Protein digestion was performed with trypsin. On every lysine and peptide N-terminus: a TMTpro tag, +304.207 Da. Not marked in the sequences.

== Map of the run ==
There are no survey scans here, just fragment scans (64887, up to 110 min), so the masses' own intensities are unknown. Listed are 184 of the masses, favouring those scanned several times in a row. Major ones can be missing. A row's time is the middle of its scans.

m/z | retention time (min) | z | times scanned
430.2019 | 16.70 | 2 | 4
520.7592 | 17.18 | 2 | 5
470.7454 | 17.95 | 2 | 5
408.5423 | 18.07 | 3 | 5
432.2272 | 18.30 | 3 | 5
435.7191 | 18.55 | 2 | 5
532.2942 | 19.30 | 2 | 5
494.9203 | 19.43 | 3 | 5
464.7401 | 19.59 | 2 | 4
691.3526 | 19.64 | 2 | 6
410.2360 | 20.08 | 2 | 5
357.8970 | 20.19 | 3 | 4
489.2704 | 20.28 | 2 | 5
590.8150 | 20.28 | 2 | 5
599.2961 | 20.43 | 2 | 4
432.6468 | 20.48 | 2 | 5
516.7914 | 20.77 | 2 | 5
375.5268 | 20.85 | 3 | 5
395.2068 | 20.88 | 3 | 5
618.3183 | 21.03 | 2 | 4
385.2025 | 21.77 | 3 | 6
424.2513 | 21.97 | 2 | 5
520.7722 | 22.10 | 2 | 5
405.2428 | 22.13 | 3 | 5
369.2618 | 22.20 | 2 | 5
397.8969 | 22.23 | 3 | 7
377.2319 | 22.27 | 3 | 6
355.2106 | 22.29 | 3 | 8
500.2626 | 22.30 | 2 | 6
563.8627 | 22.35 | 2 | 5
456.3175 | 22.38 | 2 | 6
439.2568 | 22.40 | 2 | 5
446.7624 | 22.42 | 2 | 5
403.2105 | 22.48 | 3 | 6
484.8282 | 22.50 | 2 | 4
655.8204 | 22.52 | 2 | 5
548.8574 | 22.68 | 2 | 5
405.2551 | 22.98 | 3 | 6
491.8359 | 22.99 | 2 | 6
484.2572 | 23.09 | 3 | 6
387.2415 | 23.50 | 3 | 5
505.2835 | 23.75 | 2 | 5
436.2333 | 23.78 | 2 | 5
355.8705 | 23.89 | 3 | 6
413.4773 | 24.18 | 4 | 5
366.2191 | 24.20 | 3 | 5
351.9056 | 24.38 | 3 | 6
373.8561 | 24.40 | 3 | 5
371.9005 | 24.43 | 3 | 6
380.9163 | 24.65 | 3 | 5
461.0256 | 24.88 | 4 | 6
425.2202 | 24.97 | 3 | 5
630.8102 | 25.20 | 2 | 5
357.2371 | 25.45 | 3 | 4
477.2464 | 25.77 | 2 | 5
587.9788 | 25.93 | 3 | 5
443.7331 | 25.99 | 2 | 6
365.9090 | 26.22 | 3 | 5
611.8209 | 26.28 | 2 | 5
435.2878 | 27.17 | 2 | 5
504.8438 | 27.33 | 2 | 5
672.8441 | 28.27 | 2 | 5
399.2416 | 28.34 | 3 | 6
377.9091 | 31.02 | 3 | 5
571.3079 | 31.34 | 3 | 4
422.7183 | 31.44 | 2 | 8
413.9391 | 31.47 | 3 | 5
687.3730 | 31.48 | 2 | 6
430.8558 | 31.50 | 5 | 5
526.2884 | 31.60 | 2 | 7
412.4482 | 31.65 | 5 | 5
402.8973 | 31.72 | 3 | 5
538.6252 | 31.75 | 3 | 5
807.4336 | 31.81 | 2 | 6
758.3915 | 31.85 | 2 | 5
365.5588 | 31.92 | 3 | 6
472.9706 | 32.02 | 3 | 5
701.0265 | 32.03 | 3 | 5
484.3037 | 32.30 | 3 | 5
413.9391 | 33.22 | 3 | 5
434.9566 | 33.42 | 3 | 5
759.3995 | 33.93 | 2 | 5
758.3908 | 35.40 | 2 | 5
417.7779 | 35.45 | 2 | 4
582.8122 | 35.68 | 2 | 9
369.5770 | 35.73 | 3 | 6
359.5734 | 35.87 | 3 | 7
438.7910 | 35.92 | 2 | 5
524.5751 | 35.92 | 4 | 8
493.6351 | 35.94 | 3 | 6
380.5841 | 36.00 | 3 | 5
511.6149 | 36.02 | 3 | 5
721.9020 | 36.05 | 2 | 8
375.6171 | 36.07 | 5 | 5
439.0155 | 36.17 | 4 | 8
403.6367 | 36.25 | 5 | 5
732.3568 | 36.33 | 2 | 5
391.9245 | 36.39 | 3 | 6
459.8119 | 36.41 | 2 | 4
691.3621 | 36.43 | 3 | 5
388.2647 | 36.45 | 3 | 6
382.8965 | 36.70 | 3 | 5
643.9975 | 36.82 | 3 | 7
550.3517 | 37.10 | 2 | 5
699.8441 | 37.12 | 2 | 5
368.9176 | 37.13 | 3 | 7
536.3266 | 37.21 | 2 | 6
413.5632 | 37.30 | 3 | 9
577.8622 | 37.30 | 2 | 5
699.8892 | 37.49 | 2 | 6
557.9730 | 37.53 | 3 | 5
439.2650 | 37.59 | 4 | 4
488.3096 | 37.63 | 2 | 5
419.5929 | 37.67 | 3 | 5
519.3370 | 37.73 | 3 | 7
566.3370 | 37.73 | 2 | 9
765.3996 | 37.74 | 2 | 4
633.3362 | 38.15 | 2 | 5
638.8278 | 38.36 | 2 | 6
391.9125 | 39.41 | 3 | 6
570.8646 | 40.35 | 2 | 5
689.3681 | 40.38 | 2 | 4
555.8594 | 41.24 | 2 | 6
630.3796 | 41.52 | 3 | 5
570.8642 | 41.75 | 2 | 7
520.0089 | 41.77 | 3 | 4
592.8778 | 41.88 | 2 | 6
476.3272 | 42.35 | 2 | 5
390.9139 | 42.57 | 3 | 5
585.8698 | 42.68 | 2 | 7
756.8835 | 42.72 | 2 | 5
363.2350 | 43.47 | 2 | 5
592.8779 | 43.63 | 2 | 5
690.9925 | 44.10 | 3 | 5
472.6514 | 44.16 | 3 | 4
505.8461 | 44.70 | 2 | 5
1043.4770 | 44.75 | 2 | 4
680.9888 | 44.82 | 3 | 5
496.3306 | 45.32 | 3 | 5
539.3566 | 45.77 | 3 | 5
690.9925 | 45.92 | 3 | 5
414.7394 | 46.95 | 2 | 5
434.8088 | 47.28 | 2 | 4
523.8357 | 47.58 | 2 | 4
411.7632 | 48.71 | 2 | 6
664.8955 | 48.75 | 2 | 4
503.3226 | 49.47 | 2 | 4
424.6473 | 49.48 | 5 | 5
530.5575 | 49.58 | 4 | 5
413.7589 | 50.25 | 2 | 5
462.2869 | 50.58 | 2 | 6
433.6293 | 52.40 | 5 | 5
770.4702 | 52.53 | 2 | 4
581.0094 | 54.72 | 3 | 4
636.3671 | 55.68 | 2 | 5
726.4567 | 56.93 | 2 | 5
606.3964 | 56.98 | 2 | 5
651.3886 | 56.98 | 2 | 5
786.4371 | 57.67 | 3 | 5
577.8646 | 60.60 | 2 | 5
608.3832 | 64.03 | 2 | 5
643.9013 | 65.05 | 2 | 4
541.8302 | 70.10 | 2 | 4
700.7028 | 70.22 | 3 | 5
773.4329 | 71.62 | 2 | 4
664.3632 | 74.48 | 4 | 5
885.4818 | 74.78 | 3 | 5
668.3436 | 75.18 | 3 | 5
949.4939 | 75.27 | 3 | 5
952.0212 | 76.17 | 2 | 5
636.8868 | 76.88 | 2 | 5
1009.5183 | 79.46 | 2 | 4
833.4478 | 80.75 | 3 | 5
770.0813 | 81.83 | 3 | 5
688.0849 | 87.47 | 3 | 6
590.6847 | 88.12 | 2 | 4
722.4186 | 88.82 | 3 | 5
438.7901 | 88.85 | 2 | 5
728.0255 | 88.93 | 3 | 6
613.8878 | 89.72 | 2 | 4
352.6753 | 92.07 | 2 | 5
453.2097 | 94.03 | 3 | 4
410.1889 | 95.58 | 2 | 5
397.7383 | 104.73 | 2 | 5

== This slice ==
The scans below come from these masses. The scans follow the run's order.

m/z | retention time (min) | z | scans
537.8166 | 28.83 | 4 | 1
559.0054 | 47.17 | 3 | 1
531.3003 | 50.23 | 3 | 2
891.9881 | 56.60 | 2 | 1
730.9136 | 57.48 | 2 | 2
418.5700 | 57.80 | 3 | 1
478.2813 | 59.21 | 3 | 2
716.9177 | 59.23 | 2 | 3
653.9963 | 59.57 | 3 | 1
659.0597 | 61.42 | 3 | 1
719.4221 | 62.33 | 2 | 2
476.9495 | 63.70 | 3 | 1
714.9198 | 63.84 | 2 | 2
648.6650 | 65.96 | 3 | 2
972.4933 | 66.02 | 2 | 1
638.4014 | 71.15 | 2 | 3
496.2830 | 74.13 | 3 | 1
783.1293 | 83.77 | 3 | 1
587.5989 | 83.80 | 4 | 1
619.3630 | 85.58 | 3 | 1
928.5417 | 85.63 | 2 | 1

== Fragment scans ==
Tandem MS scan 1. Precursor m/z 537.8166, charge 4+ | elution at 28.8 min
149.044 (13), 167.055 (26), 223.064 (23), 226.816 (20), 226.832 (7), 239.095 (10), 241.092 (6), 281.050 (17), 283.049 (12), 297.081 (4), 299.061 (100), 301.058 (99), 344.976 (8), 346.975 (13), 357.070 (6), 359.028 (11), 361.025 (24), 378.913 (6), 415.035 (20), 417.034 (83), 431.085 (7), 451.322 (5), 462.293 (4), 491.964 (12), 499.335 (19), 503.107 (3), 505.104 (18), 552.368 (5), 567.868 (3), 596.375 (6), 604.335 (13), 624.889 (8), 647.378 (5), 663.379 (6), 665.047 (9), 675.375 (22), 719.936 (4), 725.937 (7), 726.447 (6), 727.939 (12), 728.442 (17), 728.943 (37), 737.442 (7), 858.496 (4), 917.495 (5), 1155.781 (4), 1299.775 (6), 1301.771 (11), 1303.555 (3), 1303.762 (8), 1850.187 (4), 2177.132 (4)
Candidate: QGGGAPQGGHGGKK
Conf.: 0.99
Matched peaks: {"y1": 451.32, "y4++": 499.34, "y5++": 567.87, "y5+++": 378.91, "y6++": 596.38, "y7++": 624.89, "y9++": 737.44, "y9+++": 491.96, "y13++": 858.50, "b4": 604.34, "b5": 675.38, "a2": 462.29, "a5": 647.38}

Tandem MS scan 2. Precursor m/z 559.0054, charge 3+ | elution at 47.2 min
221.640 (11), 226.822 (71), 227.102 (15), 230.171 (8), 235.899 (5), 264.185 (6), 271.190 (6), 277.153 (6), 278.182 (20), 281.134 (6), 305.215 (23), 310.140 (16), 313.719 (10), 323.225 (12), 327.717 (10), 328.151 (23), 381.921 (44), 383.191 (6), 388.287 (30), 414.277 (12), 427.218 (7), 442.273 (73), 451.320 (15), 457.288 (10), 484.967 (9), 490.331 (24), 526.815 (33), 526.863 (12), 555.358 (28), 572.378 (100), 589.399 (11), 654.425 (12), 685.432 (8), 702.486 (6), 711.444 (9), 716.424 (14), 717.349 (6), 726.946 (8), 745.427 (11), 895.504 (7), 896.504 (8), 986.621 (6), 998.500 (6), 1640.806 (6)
Candidate: HLVGKPETVS
Conf.: 0.98
Matched peaks: {"b1": 442.27, "b1++": 221.64, "b2": 555.36, "b2++": 278.18, "b3": 654.43, "b3++": 327.72, "b4": 711.44, "b5++": 572.38, "b7++": 685.43, "b8-H2O++": 726.95, "a1": 414.28, "int. PET-H2O": 310.14, "int. PET": 328.15, "int. PETV": 427.22, "int. VGK": 589.40, "int. LVGK": 702.49, "int. GKPE": 716.42, "intact tag": 305.22}

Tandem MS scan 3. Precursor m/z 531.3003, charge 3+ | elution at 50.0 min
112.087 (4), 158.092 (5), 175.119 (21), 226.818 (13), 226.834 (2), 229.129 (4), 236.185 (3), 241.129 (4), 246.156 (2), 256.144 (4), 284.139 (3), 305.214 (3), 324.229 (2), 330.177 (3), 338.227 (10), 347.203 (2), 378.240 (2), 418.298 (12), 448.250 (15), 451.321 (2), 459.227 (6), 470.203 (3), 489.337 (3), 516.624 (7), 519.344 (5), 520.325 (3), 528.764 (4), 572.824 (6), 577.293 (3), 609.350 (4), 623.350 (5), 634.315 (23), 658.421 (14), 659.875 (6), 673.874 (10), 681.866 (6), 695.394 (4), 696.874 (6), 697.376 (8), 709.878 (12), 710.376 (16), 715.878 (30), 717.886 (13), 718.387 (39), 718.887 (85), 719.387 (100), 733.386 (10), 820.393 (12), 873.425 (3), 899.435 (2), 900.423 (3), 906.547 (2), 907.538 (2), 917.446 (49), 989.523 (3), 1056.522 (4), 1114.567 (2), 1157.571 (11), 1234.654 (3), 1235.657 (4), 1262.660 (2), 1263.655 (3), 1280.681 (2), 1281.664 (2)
Candidate: LTRPWGETTAR
Conf.: 0.99
Matched peaks: {"y1": 175.12, "y2": 246.16, "y3": 347.20, "y4": 448.25, "y5": 577.29, "y6": 634.32, "y7": 820.39, "y8": 917.45, "y8++": 459.23, "b1": 418.30, "b2": 519.34, "b3++": 338.23, "b7++": 572.82, "b8++": 623.35, "b9++": 673.87, "y1-NH3": 158.09, "y2-NH3": 229.13, "y3-NH3": 330.18, "y8-H2O": 899.44, "y8-NH3": 900.42, "y9-NH3": 1056.52, "y9-NH3++": 528.76, "y10-NH3": 1157.57, "b3-NH3": 658.42, "b4-NH3++": 378.24, "int. PWGE": 470.20, "immonium R-NH3": 112.09, "intact tag": 305.21}

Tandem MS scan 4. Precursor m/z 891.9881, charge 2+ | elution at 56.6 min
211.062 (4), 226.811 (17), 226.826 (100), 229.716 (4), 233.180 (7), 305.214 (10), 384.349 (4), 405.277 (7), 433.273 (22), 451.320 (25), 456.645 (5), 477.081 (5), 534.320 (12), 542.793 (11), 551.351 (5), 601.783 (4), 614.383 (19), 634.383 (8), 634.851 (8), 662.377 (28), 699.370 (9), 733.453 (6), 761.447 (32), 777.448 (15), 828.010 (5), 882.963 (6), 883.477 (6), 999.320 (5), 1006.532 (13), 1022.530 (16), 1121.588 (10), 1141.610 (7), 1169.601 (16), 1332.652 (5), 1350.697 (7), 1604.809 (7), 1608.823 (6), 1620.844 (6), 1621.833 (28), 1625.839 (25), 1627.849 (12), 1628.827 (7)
Candidate: QTQVMNYYK
Conf.: 0.99
Matched peaks: {"y1": 451.32, "y2": 614.38, "y3": 777.45, "y5": 1022.53, "y6": 1121.59, "y8": 1350.70, "b1": 433.27, "b2": 534.32, "b3": 662.38, "b4": 761.45, "b6": 1006.53, "b7": 1169.60, "b8": 1332.65, "a1": 405.28, "a3": 634.38, "a4": 733.45, "p-NH3++": 883.48, "intact tag": 305.21}

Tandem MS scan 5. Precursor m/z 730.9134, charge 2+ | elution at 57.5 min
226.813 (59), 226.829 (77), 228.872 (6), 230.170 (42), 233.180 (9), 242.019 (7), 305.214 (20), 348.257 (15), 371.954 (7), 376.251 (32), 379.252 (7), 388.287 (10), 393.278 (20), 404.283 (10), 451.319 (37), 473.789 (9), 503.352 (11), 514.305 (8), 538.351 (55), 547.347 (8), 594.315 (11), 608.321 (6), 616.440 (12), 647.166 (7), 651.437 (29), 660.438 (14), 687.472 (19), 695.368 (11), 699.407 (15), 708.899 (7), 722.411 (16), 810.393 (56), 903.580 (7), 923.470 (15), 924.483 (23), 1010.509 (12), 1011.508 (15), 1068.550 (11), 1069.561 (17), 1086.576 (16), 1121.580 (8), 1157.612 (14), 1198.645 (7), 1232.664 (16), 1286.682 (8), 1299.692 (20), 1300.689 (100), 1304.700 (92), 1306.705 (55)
Candidate: AW(diox)TDISK
Conf.: 0.90
Matched peaks: {"y1": 451.32, "y2": 538.35, "y3": 651.44, "b1": 376.25, "b2": 594.32, "b3": 695.37, "b4": 810.39, "b5": 923.47, "b6": 1010.51, "y6-NH3": 1068.55, "a1": 348.26, "intact tag": 305.21, "b6 M+1": 1011.51}

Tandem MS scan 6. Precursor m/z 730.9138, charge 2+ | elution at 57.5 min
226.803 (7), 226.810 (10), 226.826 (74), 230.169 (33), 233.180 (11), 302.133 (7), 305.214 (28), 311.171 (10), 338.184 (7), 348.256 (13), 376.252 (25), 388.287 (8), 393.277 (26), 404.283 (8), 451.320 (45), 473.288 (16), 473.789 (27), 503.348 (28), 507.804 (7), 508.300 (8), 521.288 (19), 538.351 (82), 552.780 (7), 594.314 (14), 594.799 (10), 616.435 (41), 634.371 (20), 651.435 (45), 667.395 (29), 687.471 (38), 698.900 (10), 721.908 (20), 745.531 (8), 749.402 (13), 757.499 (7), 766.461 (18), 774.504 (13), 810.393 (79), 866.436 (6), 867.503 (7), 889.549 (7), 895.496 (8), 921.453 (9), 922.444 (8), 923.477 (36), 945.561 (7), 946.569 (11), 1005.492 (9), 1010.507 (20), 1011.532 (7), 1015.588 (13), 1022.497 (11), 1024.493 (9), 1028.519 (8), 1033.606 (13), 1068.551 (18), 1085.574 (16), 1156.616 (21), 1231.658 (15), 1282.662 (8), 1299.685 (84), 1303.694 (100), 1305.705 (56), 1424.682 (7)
Same precursor as scan 5 and at about the same time. Recurring here: that scan's b1, b2, b4, b5, b6, y1, y2 and y3.
Candidate: AW(diox)TDISK
Conf.: 0.90
Matched peaks: {"y1": 451.32, "y2": 538.35, "y3": 651.44, "y4": 766.46, "y5": 867.50, "y6": 1085.57, "b1": 376.25, "b2": 594.31, "b4": 810.39, "b5": 923.48, "b6": 1010.51, "y6-NH3": 1068.55, "a1": 348.26, "p-H2O++": 721.91, "intact tag": 305.21}

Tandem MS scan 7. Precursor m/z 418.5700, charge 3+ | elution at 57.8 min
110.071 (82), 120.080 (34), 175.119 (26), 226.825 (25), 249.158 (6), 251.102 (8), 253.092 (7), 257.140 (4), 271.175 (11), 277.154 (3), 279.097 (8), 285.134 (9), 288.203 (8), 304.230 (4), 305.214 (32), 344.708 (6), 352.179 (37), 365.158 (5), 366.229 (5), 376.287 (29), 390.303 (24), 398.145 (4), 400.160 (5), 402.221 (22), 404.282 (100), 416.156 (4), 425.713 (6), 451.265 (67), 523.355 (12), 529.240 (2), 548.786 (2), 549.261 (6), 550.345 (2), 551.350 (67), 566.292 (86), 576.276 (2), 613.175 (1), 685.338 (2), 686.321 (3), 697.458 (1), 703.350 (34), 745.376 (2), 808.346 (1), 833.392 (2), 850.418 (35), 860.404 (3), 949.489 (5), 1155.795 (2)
Candidate: VFHDYLR
Conf.: 0.99
Matched peaks: {"y1": 175.12, "y2": 288.20, "y3": 451.27, "y4": 566.29, "y5": 703.35, "y5++": 352.18, "y6": 850.42, "y6++": 425.71, "b1": 404.28, "b2": 551.35, "b3++": 344.71, "b4++": 402.22, "y2-NH3": 271.18, "y4-NH3": 549.26, "y5-H2O": 685.34, "y5-NH3": 686.32, "y6-NH3": 833.39, "a1": 376.29, "a2": 523.36, "int. YL-CO": 249.16, "int. DY-CO": 251.10, "int. HD": 253.09, "int. FH-CO": 257.14, "int. YL": 277.15, "int. DY": 279.10, "int. FH": 285.13, "int. FHD": 400.16, "int. HDY": 416.16, "int. HDYL": 529.24, "immonium H": 110.07, "immonium F": 120.08, "intact tag": 305.21}

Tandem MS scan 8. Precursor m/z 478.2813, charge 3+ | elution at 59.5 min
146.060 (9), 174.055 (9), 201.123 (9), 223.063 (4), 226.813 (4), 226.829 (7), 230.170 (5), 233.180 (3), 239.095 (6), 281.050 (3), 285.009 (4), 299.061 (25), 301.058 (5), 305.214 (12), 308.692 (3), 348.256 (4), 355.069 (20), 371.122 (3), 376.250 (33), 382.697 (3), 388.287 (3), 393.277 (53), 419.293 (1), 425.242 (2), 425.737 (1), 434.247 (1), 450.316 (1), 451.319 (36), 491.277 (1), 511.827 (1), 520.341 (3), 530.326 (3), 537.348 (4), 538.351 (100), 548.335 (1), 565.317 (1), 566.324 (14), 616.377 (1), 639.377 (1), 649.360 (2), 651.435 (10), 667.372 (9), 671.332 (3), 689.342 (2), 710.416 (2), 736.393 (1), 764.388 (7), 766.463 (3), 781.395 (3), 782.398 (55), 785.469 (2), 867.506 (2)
Relative to scan 5, this peptide measures about 27.99 Da lighter. Shared peaks include that scan's b1, y1, y2 and y3. Shifted by that mass: that scan's b2 to 566.32, b3 to 667.37, b4 to 782.40.
Candidate: AW(kyn)TDISK
Conf.: 0.90
Matched peaks: {"y1": 451.32, "y2": 538.35, "y3": 651.44, "y4": 766.46, "y5": 867.51, "b1": 376.25, "b2": 566.32, "b3": 667.37, "b4": 782.40, "y2-H2O": 520.34, "b3-H2O": 649.36, "b4-H2O": 764.39, "a1": 348.26, "a3": 639.38, "int. IS": 201.12, "intact tag": 305.21}

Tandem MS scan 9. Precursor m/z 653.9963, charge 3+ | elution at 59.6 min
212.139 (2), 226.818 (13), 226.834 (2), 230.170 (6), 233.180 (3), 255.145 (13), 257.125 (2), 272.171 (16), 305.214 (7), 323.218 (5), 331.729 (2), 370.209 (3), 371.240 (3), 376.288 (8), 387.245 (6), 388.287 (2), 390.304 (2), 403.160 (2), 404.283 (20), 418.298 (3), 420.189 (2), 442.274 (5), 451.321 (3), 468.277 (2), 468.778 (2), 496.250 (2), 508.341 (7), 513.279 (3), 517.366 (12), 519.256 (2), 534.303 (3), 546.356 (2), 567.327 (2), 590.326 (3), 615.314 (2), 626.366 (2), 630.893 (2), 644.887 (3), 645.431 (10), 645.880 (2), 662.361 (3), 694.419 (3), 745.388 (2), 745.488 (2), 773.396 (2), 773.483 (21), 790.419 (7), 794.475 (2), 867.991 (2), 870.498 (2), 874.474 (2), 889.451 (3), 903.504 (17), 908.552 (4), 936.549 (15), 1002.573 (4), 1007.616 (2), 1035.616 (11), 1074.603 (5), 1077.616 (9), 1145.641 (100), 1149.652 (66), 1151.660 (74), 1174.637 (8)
Candidate: YM(ox)ASQSYDWGK
Conf.: 0.90
Matched peaks: {"y1": 451.32, "y2": 508.34, "y3": 694.42, "b1": 468.28, "b2": 615.31, "intact tag": 305.21}
Further peaks fit a co-eluting peptide: VIQQYVPR, 2+, precursor 653.89. Ions: y2 272.17, y3 371.24, b2 517.37, y4 534.30, y5 662.36, b4 773.48, y6 790.42, y7 903.50, b5 936.55, b6 1035.62

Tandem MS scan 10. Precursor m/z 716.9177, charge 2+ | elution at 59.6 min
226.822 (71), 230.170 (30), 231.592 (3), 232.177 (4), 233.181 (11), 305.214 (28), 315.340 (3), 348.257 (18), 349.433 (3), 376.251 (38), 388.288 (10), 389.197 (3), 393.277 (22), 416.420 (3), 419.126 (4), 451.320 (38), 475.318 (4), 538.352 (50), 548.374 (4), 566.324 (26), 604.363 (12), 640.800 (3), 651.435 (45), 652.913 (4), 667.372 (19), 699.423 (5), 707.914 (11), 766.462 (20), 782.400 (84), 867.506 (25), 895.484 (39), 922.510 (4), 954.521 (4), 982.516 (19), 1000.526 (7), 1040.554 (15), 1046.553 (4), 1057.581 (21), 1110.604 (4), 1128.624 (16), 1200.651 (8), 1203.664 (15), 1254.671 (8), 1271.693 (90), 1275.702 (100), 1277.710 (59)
Same neutral mass as scan 8, at another charge and at about the same time. Recurring here: scan 8's b2, b3, b4, y1, y2, y3, y4 and y5.
Candidate: AW(kyn)TDISK
Conf.: 0.90
Matched peaks: {"y1": 451.32, "y2": 538.35, "y3": 651.44, "y4": 766.46, "y5": 867.51, "y6": 1057.58, "b1": 376.25, "b2": 566.32, "b3": 667.37, "b4": 782.40, "b5": 895.48, "b6": 982.52, "y6-NH3": 1040.55, "a1": 348.26, "a6": 954.52, "p-H2O++": 707.91, "intact tag": 305.21}

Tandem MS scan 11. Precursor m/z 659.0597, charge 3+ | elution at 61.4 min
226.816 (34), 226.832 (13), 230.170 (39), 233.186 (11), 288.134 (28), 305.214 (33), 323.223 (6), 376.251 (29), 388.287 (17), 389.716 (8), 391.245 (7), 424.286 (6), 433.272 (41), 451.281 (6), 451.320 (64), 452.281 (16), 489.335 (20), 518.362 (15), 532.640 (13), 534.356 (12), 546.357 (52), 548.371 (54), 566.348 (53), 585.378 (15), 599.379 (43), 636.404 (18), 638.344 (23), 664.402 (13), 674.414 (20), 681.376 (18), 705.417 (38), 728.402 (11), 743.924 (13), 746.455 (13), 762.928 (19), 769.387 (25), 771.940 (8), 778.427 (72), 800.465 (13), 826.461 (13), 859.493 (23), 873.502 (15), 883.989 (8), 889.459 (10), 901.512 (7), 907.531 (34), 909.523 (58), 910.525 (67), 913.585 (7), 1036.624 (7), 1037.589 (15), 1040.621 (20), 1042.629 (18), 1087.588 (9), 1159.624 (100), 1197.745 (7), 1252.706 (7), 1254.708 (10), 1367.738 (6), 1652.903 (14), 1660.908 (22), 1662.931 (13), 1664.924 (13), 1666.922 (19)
Candidate: ALFKEPN(deam)DK
Conf.: 0.99
Matched peaks: {"y1": 451.32, "y2": 566.35, "y3": 681.38, "y4": 778.43, "y4++": 389.72, "y7++": 743.92, "y8++": 800.47, "b1": 376.25, "b2": 489.34, "b3": 636.40, "b5": 1197.75, "b5++": 599.38, "b7++": 705.42, "b8++": 762.93, "y5-H2O": 889.46, "intact tag": 305.21}

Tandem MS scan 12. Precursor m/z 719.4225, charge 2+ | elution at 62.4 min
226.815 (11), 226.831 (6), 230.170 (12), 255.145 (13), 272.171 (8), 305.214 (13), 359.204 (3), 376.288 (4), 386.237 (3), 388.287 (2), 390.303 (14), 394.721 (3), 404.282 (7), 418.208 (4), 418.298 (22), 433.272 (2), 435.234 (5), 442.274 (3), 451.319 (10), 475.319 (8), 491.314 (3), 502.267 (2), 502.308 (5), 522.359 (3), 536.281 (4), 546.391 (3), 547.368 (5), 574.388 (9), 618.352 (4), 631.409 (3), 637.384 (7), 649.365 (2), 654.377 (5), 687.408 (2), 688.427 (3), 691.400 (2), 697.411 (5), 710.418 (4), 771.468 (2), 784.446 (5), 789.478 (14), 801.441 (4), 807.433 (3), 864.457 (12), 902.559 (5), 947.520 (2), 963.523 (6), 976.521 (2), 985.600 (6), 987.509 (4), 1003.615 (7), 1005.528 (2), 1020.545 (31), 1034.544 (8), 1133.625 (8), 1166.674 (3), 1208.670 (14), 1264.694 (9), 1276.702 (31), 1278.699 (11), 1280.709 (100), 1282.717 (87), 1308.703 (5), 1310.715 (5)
Candidate: IGVGGTITYPR
Conf.: 0.99
Matched peaks: {"y2": 272.17, "y3": 435.23, "y4": 536.28, "y5": 649.37, "y7": 807.43, "y8": 864.46, "y9": 963.52, "y10": 1020.55, "b1": 418.30, "b2": 475.32, "b3": 574.39, "b4": 631.41, "b5": 688.43, "b6": 789.48, "b7": 902.56, "b8": 1003.62, "b9": 1166.67, "y2-NH3": 255.15, "y3-NH3": 418.21, "y10-NH3++": 502.27, "b6-H2O": 771.47, "b8-H2O": 985.60, "a1": 390.30, "a3": 546.39, "p-H2O++": 710.42, "intact tag": 305.21}

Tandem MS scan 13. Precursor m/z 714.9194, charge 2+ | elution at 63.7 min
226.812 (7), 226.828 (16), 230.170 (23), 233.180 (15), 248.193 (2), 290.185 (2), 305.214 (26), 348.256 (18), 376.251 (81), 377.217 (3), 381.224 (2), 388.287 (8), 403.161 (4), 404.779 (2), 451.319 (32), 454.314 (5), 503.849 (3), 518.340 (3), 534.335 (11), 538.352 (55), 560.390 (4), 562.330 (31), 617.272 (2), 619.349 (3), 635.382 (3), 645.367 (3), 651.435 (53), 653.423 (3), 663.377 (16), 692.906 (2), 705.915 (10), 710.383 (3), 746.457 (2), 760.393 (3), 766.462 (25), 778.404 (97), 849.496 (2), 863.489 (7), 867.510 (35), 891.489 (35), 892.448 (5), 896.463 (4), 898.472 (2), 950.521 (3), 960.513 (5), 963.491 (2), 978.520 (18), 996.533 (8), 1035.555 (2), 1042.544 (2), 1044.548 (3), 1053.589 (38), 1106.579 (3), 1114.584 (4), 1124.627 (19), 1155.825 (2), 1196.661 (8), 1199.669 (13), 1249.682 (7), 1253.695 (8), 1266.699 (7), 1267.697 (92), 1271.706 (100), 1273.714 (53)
Against scan 10, this peptide measures about 4.00 Da lighter. Recurring here: that scan's b1, y1, y2, y3, y4 and y5. Moved by the same mass: that scan's b2 to 562.33, b3 to 663.38, b4 to 778.40, b5 to 891.49, b6 to 978.52.
Candidate: AWTDISK
Conf.: 0.99
Matched peaks: {"y1": 451.32, "y2": 538.35, "y3": 651.44, "y4": 766.46, "y5": 867.51, "y6": 1053.59, "b1": 376.25, "b2": 562.33, "b3": 663.38, "b4": 778.40, "b5": 891.49, "b6": 978.52, "y5-H2O": 849.50, "b3-H2O": 645.37, "b4-H2O": 760.39, "b6-H2O": 960.51, "a1": 348.26, "a2": 534.34, "a3": 635.38, "a5": 863.49, "a6": 950.52, "p-H2O++": 705.92, "int. WTD": 403.16, "intact tag": 305.21}

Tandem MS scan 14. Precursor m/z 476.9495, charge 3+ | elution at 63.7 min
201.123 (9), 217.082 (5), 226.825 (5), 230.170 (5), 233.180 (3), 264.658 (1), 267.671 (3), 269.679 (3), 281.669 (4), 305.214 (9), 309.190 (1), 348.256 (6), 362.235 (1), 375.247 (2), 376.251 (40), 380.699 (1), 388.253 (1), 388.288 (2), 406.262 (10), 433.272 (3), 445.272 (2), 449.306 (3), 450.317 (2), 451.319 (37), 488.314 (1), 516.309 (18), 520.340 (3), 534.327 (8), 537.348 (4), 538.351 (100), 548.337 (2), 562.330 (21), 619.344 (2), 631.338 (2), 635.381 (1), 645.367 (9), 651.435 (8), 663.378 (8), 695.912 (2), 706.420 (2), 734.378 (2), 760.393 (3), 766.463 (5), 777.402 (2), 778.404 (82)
The same neutral mass as scan 13, in a different charge state and at about the same time. The peaks in common include that scan's b1, b2, b3, b4, y1, y2, y3 and y4.
Candidate: AWTDISK
Conf.: 0.99
Matched peaks: {"y1": 451.32, "y2": 538.35, "y2++": 269.68, "y3": 651.44, "y4": 766.46, "b1": 376.25, "b2": 562.33, "b3": 663.38, "b4": 778.40, "y2-H2O": 520.34, "b3-H2O": 645.37, "b4-H2O": 760.39, "a1": 348.26, "a3": 635.38, "int. IS": 201.12, "int. TD": 217.08, "intact tag": 305.21}

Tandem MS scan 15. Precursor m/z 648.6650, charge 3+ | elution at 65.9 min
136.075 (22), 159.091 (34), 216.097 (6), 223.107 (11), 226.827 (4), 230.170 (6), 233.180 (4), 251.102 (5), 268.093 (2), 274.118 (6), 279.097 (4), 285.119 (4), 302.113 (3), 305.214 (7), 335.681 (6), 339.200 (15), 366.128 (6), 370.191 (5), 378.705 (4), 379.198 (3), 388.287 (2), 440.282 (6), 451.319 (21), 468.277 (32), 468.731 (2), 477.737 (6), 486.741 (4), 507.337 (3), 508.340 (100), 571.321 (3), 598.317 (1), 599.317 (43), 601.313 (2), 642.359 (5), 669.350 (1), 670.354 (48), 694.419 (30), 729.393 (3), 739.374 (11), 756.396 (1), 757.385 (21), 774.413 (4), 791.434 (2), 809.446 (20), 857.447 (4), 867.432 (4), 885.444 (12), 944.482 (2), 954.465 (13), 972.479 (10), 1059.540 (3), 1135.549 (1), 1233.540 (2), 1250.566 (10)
Compared with scan 9, this peptide measures about 15.99 Da lighter. The peaks in common include scan 9's b1, y1, y2 and y3. Moved by the same mass: that scan's b2 to 599.32.
Candidate: YMASQSYDWGK
Conf.: 0.99
Matched peaks: {"y1": 451.32, "y2": 508.34, "y3": 694.42, "y4": 809.45, "y6": 1059.54, "b1": 468.28, "b2": 599.32, "b3": 670.35, "b4": 757.39, "b5": 885.44, "b6": 972.48, "b7": 1135.55, "b8": 1250.57, "y3-NH3++": 339.20, "y4-H2O": 791.43, "b4-H2O": 739.37, "b5-H2O": 867.43, "b6-H2O": 954.47, "b8-NH3": 1233.54, "a1": 440.28, "a2": 571.32, "a3": 642.36, "a4": 729.39, "a5": 857.45, "a6": 944.48, "int. SQ": 216.10, "int. SY-CO": 223.11, "int. SY": 251.10, "int. DW-CO": 274.12, "int. YD": 279.10, "int. DW": 302.11, "int. SYD": 366.13, "immonium Y": 136.08, "immonium W": 159.09, "intact tag": 305.21}

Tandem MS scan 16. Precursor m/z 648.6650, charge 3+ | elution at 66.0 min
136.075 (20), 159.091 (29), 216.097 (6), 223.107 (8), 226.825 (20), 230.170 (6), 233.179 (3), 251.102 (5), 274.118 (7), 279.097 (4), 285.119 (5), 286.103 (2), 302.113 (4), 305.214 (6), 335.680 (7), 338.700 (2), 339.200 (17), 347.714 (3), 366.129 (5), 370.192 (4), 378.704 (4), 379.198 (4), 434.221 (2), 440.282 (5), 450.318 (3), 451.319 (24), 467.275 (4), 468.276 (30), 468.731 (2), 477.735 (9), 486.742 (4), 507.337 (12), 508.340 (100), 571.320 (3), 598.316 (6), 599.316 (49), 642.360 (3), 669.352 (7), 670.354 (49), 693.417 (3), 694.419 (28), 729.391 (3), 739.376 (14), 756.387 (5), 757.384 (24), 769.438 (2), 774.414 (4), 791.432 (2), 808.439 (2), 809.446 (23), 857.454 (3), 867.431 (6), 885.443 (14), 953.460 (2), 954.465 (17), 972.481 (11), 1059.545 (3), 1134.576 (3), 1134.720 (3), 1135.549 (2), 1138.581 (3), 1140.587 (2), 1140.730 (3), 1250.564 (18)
The same precursor as scan 15 and at about the same time. Recurring here: scan 15's b5, b6, b8, y1, y2, y3, y4 and y6.
Candidate: YMASQSYDWGK
Conf.: 0.99
Matched peaks: {"y1": 451.32, "y2": 508.34, "y3": 694.42, "y3++": 347.71, "y4": 809.45, "y6": 1059.55, "b1": 468.28, "b2": 599.32, "b3": 670.35, "b4": 757.38, "b5": 885.44, "b6": 972.48, "b8": 1250.56, "y3-NH3++": 339.20, "y4-H2O": 791.43, "b4-H2O": 739.38, "b5-H2O": 867.43, "b6-H2O": 954.47, "a1": 440.28, "a2": 571.32, "a3": 642.36, "a4": 729.39, "a5": 857.45, "int. SQ": 216.10, "int. SY-CO": 223.11, "int. SY": 251.10, "int. DW-CO": 274.12, "int. YD": 279.10, "int. DW": 302.11, "int. SYD": 366.13, "immonium Y": 136.08, "immonium W": 159.09, "intact tag": 305.21}

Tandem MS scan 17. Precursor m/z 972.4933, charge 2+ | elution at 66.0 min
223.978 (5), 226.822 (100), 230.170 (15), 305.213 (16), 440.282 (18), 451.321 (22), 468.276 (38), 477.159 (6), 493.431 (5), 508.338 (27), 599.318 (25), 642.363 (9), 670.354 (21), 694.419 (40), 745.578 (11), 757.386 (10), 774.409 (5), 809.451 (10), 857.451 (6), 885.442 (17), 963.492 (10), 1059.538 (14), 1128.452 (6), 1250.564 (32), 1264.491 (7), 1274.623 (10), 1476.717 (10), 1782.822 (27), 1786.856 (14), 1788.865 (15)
Same neutral mass as scan 15, in a different charge state and at about the same time. The peaks in common include that scan's b4, b5, b8, y1, y2, y3, y4 and y6.
Candidate: YMASQSYDWGK
Conf.: 0.99
Matched peaks: {"y1": 451.32, "y2": 508.34, "y3": 694.42, "y4": 809.45, "y6": 1059.54, "y8": 1274.62, "y10": 1476.72, "b1": 468.28, "b2": 599.32, "b3": 670.35, "b4": 757.39, "b5": 885.44, "b8": 1250.56, "a1": 440.28, "a3": 642.36, "a5": 857.45, "p-H2O++": 963.49, "intact tag": 305.21}

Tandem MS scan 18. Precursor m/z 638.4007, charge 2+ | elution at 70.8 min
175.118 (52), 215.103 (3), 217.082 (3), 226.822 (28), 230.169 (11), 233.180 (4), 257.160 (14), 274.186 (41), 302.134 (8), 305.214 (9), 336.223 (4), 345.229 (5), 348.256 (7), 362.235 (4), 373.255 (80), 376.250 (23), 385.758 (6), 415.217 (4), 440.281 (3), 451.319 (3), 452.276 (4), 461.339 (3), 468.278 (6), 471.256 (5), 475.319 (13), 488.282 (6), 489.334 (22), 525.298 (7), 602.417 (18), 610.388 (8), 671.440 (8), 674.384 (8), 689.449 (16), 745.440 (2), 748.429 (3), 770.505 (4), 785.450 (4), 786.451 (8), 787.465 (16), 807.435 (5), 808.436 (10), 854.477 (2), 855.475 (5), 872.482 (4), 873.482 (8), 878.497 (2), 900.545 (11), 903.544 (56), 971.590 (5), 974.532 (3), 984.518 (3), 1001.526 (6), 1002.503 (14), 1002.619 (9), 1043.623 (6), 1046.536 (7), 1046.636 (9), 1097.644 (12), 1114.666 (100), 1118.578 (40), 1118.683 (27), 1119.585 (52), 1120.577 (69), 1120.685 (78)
Candidate: AILSVDVVR
Conf.: 0.99
Matched peaks: {"y1": 175.12, "y2": 274.19, "y3": 373.26, "y4": 488.28, "y6": 674.38, "y7": 787.47, "y8": 900.55, "b1": 376.25, "b2": 489.33, "b3": 602.42, "b4": 689.45, "b6": 903.54, "b7": 1002.62, "y2-NH3": 257.16, "y4-NH3": 471.26, "b4-H2O": 671.44, "b5-H2O": 770.51, "a1": 348.26, "a2": 461.34, "int. SVD": 302.13, "int. LSVD": 415.22, "intact tag": 305.21}
Further peaks fit a co-eluting peptide: YGLFSEVR, 2+, precursor 637.86. Ions: b2 525.30, b4 785.45, y7 807.44, b5 872.48, b6 1001.53

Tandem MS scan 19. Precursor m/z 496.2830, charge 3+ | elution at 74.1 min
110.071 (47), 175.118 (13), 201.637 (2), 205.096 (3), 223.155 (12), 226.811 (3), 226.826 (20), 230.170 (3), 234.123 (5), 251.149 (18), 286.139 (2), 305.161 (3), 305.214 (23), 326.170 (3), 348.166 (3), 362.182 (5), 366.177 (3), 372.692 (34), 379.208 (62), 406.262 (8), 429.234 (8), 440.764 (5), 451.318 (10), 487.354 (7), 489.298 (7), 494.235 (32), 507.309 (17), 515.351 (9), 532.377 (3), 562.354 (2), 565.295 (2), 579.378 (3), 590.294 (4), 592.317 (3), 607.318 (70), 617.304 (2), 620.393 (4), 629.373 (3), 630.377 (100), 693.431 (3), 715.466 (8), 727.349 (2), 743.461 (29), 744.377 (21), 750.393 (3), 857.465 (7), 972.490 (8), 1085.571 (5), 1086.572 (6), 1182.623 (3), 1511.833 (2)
Candidate: PIDLHLDGFR
Conf.: 0.99
Matched peaks: {"y1": 175.12, "y3": 379.21, "y4": 494.24, "y5": 607.32, "y6": 744.38, "y6++": 372.69, "y7": 857.47, "y7++": 429.23, "y8": 972.49, "y9": 1085.57, "b2": 515.35, "b3": 630.38, "b4": 743.46, "b5++": 440.76, "y2-NH3": 305.16, "y3-NH3": 362.18, "y5-NH3": 590.29, "y6-NH3": 727.35, "a2": 487.35, "a4": 715.47, "int. GF": 205.10, "int. LH-CO": 223.16, "int. LH": 251.15, "int. LDG": 286.14, "int. DLH": 366.18, "immonium H": 110.07, "intact tag": 305.21, "y9 M+1": 1086.57}

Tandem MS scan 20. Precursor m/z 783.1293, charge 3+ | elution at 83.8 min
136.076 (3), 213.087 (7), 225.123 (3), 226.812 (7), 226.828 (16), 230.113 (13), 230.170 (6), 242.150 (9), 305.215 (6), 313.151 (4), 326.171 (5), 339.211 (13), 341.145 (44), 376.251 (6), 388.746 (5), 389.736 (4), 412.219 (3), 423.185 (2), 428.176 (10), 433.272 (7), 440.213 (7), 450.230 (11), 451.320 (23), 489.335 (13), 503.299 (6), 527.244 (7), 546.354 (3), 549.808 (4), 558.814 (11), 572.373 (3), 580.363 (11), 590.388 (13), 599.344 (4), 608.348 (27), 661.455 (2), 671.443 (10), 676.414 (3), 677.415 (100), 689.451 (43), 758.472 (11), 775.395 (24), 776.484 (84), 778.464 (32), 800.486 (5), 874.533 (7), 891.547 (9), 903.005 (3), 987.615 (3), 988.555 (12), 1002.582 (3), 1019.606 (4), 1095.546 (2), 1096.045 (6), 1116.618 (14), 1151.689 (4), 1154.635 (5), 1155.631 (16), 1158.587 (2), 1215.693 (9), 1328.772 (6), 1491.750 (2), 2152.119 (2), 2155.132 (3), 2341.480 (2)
Candidate: ALTVSPDQVLQLTPEK
Conf.: 0.99
Matched peaks: {"y1": 451.32, "y2": 580.36, "y3": 677.42, "y3++": 339.21, "y4": 778.46, "y4++": 389.74, "y5": 891.55, "y6": 1019.61, "b1": 376.25, "b2": 489.34, "b3": 590.39, "b4": 689.45, "b5": 776.48, "b7": 988.56, "b8": 1116.62, "b9": 1215.69, "b10": 1328.77, "y6-NH3": 1002.58, "b3-H2O": 572.37, "b4-H2O": 671.44, "b5-H2O": 758.47, "a4": 661.46, "int. PD": 213.09, "int. LQ": 242.15, "int. PDQ": 341.15, "int. SPDQ": 428.18, "int. PDQV": 440.21, "intact tag": 305.22}

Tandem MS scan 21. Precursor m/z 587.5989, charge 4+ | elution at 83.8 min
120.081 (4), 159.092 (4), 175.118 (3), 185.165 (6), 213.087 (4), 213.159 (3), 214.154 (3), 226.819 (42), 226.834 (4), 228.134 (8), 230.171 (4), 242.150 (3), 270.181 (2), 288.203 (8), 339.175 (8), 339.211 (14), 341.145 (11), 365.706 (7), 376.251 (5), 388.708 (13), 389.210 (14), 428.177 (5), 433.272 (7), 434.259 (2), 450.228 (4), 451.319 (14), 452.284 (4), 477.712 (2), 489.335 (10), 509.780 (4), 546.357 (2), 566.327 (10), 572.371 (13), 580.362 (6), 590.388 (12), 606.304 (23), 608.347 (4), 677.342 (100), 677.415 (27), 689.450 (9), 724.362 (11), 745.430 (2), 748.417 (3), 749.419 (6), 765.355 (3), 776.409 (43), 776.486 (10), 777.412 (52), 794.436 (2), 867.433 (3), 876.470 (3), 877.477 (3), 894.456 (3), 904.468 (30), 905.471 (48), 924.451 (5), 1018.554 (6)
Same neutral mass as scan 20, in a different charge state and at about the same time. The peaks in common include scan 20's b2, b3, b4, b5, y1, y2, y3 and y3++.
Candidate: ALTVSPDQVLQLTPEK
Conf.: 0.99
Matched peaks: {"y1": 451.32, "y2": 580.36, "y3": 677.42, "y3++": 339.21, "b1": 376.25, "b2": 489.34, "b3": 590.39, "b4": 689.45, "b5": 776.49, "b3-H2O": 572.37}

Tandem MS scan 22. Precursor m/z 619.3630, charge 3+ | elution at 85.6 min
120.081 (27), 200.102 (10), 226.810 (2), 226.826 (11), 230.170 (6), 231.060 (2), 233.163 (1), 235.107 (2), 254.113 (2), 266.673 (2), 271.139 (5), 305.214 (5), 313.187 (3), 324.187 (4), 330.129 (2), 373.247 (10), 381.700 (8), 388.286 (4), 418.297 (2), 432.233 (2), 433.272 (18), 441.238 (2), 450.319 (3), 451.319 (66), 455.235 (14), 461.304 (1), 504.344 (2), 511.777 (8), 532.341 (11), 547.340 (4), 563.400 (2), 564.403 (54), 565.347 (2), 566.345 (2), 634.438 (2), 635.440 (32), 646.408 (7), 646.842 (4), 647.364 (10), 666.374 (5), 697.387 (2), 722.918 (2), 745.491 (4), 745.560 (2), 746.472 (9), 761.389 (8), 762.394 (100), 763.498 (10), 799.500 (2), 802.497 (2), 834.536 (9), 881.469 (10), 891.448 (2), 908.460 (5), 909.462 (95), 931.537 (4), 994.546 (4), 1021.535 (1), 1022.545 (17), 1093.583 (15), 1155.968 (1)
Candidate: QVDDFLAQALK
Conf.: 0.99
Matched peaks: {"y1": 451.32, "y2": 564.40, "y3": 635.44, "y4": 763.50, "y5": 834.54, "b1": 433.27, "b2": 532.34, "b3": 647.36, "b4": 762.39, "b5": 909.46, "b6": 1022.55, "b7": 1093.58, "y4-H2O": 745.49, "y4-NH3": 746.47, "b5-H2O": 891.45, "a2": 504.34, "a5": 881.47, "a6": 994.55, "int. AQ": 200.10, "int. DD": 231.06, "int. AQA": 271.14, "int. LAQ": 313.19, "int. VDD": 330.13, "immonium F": 120.08, "intact tag": 305.21}

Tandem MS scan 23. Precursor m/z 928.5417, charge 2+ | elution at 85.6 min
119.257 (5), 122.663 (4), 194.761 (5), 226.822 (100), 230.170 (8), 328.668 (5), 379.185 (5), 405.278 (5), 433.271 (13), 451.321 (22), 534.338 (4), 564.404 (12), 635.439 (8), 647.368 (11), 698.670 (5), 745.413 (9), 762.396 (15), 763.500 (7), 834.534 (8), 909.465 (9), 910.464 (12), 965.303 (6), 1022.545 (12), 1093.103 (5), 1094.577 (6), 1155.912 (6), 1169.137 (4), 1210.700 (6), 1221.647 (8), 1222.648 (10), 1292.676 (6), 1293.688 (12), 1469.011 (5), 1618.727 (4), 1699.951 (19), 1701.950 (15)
The same neutral mass as scan 22, at another charge and at about the same time. Recurring here: that scan's b4, b5, b6, y1, y2, y3, y4 and y5.
Candidate: QVDDFLAQALK
Conf.: 0.99
Matched peaks: {"y1": 451.32, "y2": 564.40, "y3": 635.44, "y4": 763.50, "y5": 834.53, "b1": 433.27, "b3": 647.37, "b4": 762.40, "b5": 909.47, "b6": 1022.55, "b8": 1221.65, "b9": 1292.68, "a1": 405.28, "b8 M+1": 1222.65}

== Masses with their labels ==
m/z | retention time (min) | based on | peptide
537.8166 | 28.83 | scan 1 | QGGGAPQGGHGGKK
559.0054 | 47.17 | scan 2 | HLVGKPETVS
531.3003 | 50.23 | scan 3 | LTRPWGETTAR
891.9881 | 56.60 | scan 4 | QTQVMNYYK
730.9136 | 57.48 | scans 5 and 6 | AW(diox)TDISK
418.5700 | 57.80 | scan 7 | VFHDYLR
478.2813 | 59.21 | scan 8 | AW(kyn)TDISK
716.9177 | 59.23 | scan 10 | AW(kyn)TDISK
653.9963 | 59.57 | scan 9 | YM(ox)ASQSYDWGK
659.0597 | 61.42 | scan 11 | ALFKEPN(deam)DK
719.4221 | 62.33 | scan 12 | IGVGGTITYPR
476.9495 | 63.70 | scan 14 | AWTDISK
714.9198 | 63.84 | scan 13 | AWTDISK
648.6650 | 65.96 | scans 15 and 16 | YMASQSYDWGK
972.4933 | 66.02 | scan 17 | YMASQSYDWGK
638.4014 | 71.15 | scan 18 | AILSVDVVR
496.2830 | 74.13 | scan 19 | PIDLHLDGFR
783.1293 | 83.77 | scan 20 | ALTVSPDQVLQLTPEK
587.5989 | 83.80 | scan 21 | ALTVSPDQVLQLTPEK
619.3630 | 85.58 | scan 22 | QVDDFLAQALK
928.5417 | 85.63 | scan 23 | QVDDFLAQALK